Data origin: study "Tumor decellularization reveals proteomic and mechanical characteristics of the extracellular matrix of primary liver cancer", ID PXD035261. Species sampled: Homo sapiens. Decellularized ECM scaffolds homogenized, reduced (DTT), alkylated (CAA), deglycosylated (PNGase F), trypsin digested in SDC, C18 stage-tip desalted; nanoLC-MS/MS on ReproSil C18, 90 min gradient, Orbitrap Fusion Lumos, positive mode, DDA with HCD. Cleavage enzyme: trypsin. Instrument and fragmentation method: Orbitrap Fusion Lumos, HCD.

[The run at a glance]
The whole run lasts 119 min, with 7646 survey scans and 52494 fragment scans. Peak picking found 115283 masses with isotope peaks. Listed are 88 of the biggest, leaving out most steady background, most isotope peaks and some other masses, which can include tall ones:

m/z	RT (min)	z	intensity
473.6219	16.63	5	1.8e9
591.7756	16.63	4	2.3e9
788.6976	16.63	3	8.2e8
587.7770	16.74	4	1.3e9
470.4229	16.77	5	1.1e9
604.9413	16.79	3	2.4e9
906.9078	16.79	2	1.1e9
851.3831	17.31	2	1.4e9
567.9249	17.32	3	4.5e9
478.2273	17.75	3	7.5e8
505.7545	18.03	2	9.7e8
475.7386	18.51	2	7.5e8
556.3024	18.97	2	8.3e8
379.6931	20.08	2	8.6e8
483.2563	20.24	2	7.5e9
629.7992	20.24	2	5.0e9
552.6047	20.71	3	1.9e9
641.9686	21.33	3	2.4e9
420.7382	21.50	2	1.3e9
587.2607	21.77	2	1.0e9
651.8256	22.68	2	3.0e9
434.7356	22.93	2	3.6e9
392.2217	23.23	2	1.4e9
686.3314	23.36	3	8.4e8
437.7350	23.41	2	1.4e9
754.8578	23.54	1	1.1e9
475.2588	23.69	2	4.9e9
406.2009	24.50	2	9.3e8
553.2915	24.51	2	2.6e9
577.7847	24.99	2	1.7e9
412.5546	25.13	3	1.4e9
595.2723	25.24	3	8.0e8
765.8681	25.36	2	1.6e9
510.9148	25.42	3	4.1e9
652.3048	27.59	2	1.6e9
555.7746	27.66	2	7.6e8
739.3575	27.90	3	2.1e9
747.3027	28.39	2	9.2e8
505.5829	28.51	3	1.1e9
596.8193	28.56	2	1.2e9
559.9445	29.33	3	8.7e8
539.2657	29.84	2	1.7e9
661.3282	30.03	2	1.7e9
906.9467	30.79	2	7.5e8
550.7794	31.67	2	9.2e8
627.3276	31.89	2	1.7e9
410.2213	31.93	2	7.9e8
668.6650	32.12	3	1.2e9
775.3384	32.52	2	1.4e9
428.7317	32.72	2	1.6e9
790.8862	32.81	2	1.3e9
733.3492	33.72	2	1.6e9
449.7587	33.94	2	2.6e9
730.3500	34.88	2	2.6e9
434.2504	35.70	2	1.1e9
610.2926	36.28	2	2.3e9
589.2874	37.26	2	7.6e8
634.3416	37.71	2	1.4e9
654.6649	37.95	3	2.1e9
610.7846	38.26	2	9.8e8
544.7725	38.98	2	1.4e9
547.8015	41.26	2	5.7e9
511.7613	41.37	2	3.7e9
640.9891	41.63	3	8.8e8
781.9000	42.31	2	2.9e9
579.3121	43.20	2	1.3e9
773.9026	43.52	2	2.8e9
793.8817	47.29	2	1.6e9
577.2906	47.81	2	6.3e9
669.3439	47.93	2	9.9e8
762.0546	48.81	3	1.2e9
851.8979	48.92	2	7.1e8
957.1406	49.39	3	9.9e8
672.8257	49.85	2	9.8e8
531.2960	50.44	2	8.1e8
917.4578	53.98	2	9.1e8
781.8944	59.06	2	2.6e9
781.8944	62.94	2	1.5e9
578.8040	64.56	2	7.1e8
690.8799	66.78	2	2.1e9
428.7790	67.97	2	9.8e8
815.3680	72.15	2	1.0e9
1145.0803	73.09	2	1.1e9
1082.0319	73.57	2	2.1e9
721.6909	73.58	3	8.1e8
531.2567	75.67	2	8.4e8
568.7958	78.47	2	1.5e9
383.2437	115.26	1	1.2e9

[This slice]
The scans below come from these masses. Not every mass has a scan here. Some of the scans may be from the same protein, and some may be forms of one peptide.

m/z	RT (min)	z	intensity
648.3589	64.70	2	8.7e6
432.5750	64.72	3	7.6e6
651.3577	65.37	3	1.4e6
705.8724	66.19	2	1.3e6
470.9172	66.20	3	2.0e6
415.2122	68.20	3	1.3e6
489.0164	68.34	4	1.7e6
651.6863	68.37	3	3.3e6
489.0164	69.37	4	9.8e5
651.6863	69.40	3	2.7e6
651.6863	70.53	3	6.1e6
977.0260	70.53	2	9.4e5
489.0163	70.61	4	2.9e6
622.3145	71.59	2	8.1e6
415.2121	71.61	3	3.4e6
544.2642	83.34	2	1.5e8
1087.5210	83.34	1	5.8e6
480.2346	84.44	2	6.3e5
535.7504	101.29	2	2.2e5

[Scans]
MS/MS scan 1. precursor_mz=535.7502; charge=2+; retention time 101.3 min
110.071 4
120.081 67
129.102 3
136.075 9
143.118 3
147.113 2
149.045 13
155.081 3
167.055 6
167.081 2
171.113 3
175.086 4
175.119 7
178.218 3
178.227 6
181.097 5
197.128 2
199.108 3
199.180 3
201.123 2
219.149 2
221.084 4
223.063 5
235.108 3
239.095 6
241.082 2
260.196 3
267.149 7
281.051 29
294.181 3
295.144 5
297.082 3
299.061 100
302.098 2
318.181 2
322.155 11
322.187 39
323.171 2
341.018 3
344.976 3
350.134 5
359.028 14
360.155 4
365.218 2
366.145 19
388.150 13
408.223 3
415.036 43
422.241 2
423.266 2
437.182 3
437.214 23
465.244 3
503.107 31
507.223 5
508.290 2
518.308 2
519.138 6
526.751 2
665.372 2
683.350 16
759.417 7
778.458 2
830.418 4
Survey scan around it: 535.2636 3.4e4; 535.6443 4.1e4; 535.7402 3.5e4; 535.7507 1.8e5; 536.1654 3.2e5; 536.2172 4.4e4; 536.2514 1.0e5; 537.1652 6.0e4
Best candidate: (-17.03)-QEFFVDFR - 0.95
Annotated peaks: 120.081: immonium F, 175.119: y1, 241.082: b2, 322.187: y2, 360.155: a3, 388.150: b3, 437.214: y3, 683.350: y5, 830.418: y6

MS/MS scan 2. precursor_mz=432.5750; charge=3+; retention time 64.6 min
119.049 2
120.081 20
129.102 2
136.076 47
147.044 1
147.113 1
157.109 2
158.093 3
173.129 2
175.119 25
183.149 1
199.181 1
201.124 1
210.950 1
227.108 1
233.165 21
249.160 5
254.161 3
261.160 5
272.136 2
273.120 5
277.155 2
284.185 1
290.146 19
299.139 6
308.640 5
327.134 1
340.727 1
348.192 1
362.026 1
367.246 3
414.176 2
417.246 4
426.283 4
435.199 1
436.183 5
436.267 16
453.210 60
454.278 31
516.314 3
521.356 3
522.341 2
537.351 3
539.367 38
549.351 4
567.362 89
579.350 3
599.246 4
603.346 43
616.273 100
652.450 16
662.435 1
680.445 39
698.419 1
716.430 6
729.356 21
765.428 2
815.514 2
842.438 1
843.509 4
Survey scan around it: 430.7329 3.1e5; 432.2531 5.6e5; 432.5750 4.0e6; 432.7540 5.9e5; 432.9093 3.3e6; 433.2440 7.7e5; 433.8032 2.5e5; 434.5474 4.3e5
Best candidate: RPLSLLYYDR - 0.99
Annotated peaks: 136.076: immonium Y, 157.109: y1-18, 158.093: y1-17, 173.129: LS-28 internal, 175.119: y1, 201.124: LS internal, 227.108: y3(2+), 249.160: LY-28 internal, 254.161: b2, 272.136: y2-18, 273.120: y2-17, 277.155: LY internal, 284.185: b5(2+), 290.146: y2, 299.139: YY-28 internal, 308.640: y4(2+), 327.134: YY internal, 340.727: b6(2+), 348.192: y8(3+), 367.246: b3, 426.283: a4, 435.199: y3-18, 436.183: y3-17, 436.267: b4-18, 453.210: y3, 454.278: b4, 539.367: a5, 549.351: b5-18, 567.362: b5, 599.246: y4-17, 616.273: y4, 652.450: a6, 662.435: b6-18, 680.445: b6, 729.356: y5, 815.514: a7, 842.438: y6, 843.509: b7

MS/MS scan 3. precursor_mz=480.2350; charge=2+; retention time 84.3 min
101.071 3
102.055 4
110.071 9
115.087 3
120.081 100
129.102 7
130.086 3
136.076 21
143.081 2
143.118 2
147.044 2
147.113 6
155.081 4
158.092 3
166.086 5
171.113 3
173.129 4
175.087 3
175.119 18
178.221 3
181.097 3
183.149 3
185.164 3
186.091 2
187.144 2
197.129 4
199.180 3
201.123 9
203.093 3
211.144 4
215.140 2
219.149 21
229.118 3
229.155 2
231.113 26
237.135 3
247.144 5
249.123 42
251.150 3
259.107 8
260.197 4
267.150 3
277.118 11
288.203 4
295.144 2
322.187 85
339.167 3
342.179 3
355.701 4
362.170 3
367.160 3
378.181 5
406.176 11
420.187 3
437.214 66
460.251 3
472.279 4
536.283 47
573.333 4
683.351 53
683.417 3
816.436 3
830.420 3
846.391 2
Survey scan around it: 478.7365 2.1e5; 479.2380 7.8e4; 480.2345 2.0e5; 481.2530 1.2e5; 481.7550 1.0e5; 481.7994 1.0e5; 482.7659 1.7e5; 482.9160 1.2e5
Against scan 1, this peptide measures about 111.03 Da lighter. Recurring here: that scan's y1, y2, y3, y5 and y6. Moved by the same mass: that scan's b3 to 277.118 (b2 here).
Best candidate: EFFVDFR - 0.99
Annotated peaks: 102.055: a1, 120.081: immonium F, 158.092: y1-17, 175.119: y1, 219.149: FV-28 internal, 247.144: FV internal, 249.123: a2, 259.107: b2-18, 267.150: FF-28 internal, 277.118: b2, 295.144: FF internal, 322.187: y2, 342.179: y5(2+), 362.170: FVD internal, 406.176: b3-18, 420.187: y3-17, 437.214: y3, 536.283: y4, 683.351: y5, 830.420: y6

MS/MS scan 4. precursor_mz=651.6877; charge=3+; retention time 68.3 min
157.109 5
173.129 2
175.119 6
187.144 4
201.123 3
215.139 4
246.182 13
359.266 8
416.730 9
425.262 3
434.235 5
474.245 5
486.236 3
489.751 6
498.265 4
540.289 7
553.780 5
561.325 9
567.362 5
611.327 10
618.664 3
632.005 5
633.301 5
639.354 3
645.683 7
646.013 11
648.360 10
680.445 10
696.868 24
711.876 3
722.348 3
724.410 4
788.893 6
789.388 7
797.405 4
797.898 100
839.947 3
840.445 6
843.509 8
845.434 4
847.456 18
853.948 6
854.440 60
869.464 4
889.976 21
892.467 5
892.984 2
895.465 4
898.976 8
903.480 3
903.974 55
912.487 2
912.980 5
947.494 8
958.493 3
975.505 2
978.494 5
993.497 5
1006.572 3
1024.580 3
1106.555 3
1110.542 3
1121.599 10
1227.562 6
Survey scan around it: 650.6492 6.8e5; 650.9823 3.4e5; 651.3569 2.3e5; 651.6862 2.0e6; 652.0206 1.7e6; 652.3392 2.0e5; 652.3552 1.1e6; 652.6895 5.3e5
Relative to scan 2, the neutral mass is about 657.34 Da heavier. Recurring here: scan 2's b5, b6 and b7. Shifted by that mass: that scan's y3 to 1110.542 (y9 here).
Best candidate: RPLSLLYYDRDSN(+0.98)IVK - 0.98
Annotated peaks: 173.129: LS-28 internal, 175.119: b3-18(2+), 201.123: LS internal, 246.182: y2, 359.266: y3, 416.730: y7(2+), 474.245: y8(2+), 561.325: y5, 567.362: b5, 639.354: b10(2+), 645.683: precursor-18(3+), 646.013: precursor-17(3+), 680.445: b6, 696.868: b11(2+), 788.893: b13-18(2+), 789.388: b13-17(2+), 797.898: b13(2+), 843.509: b7, 845.434: b14-18(2+), 854.440: b14(2+), 889.976: y15-18(2+), 895.465: b15-17(2+), 898.976: y15(2+), 903.974: b15(2+), 1006.572: b8, 1110.542: y9, 1121.599: b9

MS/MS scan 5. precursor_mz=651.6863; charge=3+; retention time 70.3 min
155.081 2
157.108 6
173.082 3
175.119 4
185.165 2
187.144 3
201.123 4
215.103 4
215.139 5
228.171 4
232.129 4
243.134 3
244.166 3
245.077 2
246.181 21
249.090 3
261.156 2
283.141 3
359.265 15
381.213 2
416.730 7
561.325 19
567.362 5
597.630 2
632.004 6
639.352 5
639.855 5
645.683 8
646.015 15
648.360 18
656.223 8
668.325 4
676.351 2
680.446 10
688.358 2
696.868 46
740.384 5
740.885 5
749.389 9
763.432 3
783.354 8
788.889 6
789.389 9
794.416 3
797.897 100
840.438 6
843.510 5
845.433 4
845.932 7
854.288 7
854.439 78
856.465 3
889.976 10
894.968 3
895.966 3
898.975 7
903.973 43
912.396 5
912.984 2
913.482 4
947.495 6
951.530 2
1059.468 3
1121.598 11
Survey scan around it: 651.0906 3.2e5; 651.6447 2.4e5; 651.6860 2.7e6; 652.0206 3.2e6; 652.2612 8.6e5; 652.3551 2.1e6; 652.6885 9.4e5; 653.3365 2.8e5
The same precursor as scan 4, but 2 min later. Shared peaks include scan 4's b13(2+), b14(2+), b15(2+), y2, y3, y5, y7(2+) and y15(2+).
Best candidate: RPLSLLYYDRDSN(+0.98)IVK - 0.99
Annotated peaks: 175.119: b3-18(2+), 201.123: LS internal, 228.171: y2-18, 246.181: y2, 359.265: y3, 416.730: y7(2+), 561.325: y5, 567.362: b5, 639.352: b10(2+), 639.855: b10(2+) iso1, 645.683: precursor-18(3+), 646.015: precursor-17(3+), 676.351: y6, 680.446: b6, 688.358: b11-17(2+), 696.868: b11(2+), 740.384: b12(2+), 740.885: b12(2+) iso1, 788.889: b13-18(2+), 789.389: b13-17(2+), 797.897: b13(2+), 843.510: b7, 845.433: b14-18(2+), 845.932: b14-17(2+), 854.439: b14(2+), 889.976: y15-18(2+), 894.968: b15-18(2+), 898.975: y15(2+), 903.973: b15(2+), 1121.598: b9

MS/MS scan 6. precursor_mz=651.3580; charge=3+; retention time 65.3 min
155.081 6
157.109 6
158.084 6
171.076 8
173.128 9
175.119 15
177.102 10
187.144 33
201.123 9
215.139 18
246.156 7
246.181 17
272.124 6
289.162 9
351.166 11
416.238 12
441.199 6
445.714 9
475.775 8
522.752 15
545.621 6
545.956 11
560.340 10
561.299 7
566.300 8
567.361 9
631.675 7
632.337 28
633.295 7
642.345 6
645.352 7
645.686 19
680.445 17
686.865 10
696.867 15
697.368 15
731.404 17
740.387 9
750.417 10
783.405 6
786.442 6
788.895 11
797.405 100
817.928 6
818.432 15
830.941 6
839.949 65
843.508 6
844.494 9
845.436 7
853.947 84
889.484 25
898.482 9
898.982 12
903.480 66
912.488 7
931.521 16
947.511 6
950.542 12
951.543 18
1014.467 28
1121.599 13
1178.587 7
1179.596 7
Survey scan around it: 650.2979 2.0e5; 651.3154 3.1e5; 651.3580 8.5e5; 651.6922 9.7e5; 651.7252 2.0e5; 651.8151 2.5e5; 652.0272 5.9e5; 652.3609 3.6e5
Against scan 5, this peptide measures about 0.98 Da lighter. Recurring here: scan 5's b5, b6, b7, b9, b11(2+), b12(2+) and y2. Shifted by that mass, divided by the ion's charge: that scan's b13(2+) to 797.405, b14(2+) to 853.947, b15(2+) to 903.480, y5 to 560.340, y7(2+) to 416.238.
Best candidate: RPLSLLYYDRDSNIVK - 0.99
Annotated peaks: 173.128: LS-28 internal, 175.119: b3-18(2+), 201.123: LS internal, 246.181: y2, 416.238: y7(2+), 560.340: y5, 561.299: b9(2+), 567.361: b5, 645.352: precursor-18(3+), 645.686: precursor-17(3+), 680.445: b6, 696.867: b11(2+), 697.368: b11(2+) iso1, 740.387: b12(2+), 788.895: b13-17(2+), 797.405: b13(2+), 843.508: b7, 845.436: b14-17(2+), 853.947: b14(2+), 889.484: y15-18(2+), 898.482: y15(2+), 898.982: y15(2+) iso1, 903.480: b15(2+), 1121.599: b9

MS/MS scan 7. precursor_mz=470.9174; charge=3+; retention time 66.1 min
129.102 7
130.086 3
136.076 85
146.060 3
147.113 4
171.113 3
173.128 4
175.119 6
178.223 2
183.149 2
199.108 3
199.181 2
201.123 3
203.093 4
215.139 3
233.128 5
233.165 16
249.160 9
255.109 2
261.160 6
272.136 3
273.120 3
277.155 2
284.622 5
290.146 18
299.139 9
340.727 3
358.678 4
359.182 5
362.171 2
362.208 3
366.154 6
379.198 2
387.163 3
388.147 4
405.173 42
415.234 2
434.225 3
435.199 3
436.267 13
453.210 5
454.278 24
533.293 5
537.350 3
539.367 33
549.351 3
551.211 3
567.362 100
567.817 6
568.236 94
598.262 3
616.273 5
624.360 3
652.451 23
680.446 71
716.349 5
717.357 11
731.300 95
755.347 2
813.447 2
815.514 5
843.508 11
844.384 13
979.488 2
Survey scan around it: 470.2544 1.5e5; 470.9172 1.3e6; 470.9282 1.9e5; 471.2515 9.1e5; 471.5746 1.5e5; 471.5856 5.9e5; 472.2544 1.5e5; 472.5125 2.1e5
Compared with scan 2, this peptide measures about 115.03 Da heavier. Shared peaks include that scan's b4, b5, b6, b6(2+) and b7. Moved by the same mass, divided by the ion's charge: that scan's y1 to 290.146 (y2 here), y2 to 405.173 (y3 here), y3 to 568.236 (y4 here), y3(2+) to 284.622 (y4(2+) here), y4 to 731.300 (y5 here).
Best candidate: RPLSLLYYDRD - 0.99
Annotated peaks: 136.076: immonium Y, 173.128: LS-28 internal, 175.119: b3-18(2+), 201.123: LS internal, 203.093: y3(2+), 249.160: LY-28 internal, 272.136: y2-18, 273.120: y2-17, 277.155: LY internal, 284.622: y4(2+), 290.146: y2, 340.727: b6(2+), 366.154: y5(2+), 387.163: y3-18, 388.147: y3-17, 405.173: y3, 435.199: YDR internal, 436.267: b4-18, 454.278: b4, 539.367: a5, 549.351: b5-18, 551.211: y4-17, 567.362: b5, 568.236: y4, 598.262: YYDR internal, 652.451: a6, 680.446: b6, 731.300: y5, 815.514: a7, 843.508: b7, 844.384: y6

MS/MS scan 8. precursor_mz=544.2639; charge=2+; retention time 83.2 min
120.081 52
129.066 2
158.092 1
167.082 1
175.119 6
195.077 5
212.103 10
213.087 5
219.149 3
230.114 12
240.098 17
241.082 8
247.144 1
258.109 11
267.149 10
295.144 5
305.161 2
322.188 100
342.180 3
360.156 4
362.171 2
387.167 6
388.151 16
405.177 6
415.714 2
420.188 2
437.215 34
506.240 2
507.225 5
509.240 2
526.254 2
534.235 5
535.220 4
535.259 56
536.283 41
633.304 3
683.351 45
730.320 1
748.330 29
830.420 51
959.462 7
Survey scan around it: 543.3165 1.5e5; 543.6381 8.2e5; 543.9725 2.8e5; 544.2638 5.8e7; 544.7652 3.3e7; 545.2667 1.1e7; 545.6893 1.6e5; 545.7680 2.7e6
Compared with scan 1, the neutral mass is about 17.03 Da heavier. Recurring here: that scan's y1, y2, y3, y5 and y6. Moved by the same mass: that scan's b2 to 258.109, b3 to 405.177.
Best candidate: QEFFVDFR - 0.99
Annotated peaks: 120.081: immonium F, 158.092: y1-17, 175.119: y1, 219.149: FV-28 internal, 230.114: a2, 240.098: b2-18, 241.082: b2-17, 247.144: FV internal, 258.109: b2, 267.149: FF-28 internal, 295.144: FF internal, 305.161: y2-17, 322.188: y2, 342.180: y5(2+), 362.171: FVD internal, 387.167: b3-18, 388.151: b3-17, 405.177: b3, 415.714: y6(2+), 420.188: y3-17, 437.215: y3, 509.240: FFVD internal, 534.235: b4-18, 535.220: b4-17, 535.259: precursor-18(2+), 536.283: y4, 633.304: b5-18, 683.351: y5, 748.330: b6-18, 830.420: y6, 959.462: y7

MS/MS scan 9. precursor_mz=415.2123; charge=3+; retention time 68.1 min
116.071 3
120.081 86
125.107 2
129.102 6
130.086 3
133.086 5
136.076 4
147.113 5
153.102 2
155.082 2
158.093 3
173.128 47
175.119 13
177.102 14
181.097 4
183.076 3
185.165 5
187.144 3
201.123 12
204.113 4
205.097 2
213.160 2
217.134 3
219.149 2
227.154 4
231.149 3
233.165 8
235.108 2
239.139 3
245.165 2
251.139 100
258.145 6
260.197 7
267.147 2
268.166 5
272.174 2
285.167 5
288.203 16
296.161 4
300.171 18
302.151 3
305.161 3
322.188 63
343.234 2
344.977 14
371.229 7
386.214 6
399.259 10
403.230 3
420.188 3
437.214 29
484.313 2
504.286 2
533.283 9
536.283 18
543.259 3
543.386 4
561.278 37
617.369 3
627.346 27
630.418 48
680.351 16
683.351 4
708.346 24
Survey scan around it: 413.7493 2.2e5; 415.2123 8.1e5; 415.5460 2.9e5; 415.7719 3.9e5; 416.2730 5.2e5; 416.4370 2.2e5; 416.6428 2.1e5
Compared with scan 8, this peptide measures about 156.10 Da heavier. Shared peaks include scan 8's y1, y2, y3, y4 and y5. Moved by the same mass: scan 8's b3 to 561.278 (b4 here).
Best candidate: RQEFFVDFR - 0.99
Annotated peaks: 120.081: immonium F, 158.093: y1-17, 175.119: y1, 285.167: b2, 305.161: y2-17, 322.188: y2, 386.214: a3, 420.188: y3-17, 437.214: y3, 533.283: a4, 536.283: y4, 561.278: b4, 680.351: a5, 683.351: y5, 708.346: b5

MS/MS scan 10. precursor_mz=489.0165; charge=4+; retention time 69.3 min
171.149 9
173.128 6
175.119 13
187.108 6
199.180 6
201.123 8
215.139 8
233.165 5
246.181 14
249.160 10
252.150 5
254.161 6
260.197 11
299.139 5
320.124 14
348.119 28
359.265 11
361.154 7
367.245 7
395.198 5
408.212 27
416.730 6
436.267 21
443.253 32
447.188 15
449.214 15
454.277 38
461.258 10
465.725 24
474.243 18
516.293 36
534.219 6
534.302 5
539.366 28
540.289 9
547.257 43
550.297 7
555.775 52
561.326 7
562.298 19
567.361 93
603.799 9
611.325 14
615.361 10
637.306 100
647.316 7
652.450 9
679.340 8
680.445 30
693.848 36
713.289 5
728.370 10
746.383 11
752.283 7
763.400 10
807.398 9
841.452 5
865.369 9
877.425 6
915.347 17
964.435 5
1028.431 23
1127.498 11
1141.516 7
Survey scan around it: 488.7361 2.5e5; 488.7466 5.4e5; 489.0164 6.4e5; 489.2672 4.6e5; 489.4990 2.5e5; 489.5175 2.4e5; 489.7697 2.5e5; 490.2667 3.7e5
The same neutral mass as scan 5, at another charge. Shared peaks include scan 5's b5, b6, y2, y3, y5 and y7(2+).
Best candidate: RPLSLLYYDRDSN(+0.98)IVK - 0.98
Annotated peaks: 173.128: LS-28 internal, 175.119: b3-18(2+), 201.123: LS internal, 246.181: y2, 254.161: b2, 359.265: y3, 367.245: b3, 416.730: y7(2+), 436.267: b4-18, 454.277: b4, 465.725: y8-17(2+), 474.243: y8(2+), 539.366: a5, 547.257: y9-17(2+), 555.775: y9(2+), 561.326: y5, 567.361: b5, 637.306: y10(2+), 652.450: a6, 680.445: b6, 693.848: y11(2+)

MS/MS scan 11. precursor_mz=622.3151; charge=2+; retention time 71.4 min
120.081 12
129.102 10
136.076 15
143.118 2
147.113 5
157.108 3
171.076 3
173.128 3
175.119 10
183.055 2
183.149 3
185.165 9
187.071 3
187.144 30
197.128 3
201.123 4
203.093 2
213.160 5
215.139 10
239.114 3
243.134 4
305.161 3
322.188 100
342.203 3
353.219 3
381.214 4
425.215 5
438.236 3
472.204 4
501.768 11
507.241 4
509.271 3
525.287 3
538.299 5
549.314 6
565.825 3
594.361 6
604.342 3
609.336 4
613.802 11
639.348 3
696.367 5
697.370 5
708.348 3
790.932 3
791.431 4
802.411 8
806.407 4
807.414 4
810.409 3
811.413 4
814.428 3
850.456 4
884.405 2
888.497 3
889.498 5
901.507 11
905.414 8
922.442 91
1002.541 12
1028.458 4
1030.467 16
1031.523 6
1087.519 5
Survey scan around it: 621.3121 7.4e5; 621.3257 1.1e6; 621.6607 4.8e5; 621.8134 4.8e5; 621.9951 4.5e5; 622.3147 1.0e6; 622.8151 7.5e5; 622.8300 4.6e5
The same neutral mass as scan 9, at another charge, but 3 min later. Shared peaks include scan 9's b5, y1 and y2.
Best candidate: RQEFFVDFR - 0.98
Annotated peaks: 120.081: immonium F, 157.108: y1-18, 175.119: y1, 305.161: y2-17, 322.188: y2, 613.802: precursor-17(2+), 708.348: b5, 807.414: b6, 905.414: b7-17, 922.442: b7, 1087.519: y8

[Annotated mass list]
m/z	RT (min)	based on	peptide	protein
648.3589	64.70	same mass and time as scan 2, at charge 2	RPLSLLYYDR	INHBC
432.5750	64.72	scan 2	RPLSLLYYDR	INHBC
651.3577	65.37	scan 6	RPLSLLYYDRDSNIVK	INHBC
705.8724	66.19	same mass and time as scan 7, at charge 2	RPLSLLYYDRD	INHBC
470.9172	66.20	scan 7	RPLSLLYYDRD	INHBC
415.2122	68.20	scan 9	RQEFFVDFR	INHBC
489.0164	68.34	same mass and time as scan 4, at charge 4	RPLSLLYYDRDSN(+0.98)IVK	INHBC
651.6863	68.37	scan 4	RPLSLLYYDRDSN(+0.98)IVK	INHBC
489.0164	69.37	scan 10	RPLSLLYYDRDSN(+0.98)IVK	INHBC
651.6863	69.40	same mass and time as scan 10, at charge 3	RPLSLLYYDRDSN(+0.98)IVK	INHBC
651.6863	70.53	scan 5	RPLSLLYYDRDSN(+0.98)IVK	INHBC
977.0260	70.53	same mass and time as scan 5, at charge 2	RPLSLLYYDRDSN(+0.98)IVK	INHBC
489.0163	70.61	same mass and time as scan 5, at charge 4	RPLSLLYYDRDSN(+0.98)IVK	INHBC
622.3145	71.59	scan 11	RQEFFVDFR	INHBC
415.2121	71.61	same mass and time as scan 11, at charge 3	RQEFFVDFR	INHBC
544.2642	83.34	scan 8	QEFFVDFR	INHBC
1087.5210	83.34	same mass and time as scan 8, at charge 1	QEFFVDFR	INHBC
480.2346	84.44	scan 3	EFFVDFR	INHBC
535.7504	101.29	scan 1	(-17.03)-QEFFVDFR	INHBC

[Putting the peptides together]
- Scans 1, 2, 3, 4, 5, 6, 7, 8, 9, 10 and 11: 6 peptides of Inhibin beta C chain (INHBC, P55103). These scans cover residues 249-257 and 323-338 of its 352 residues.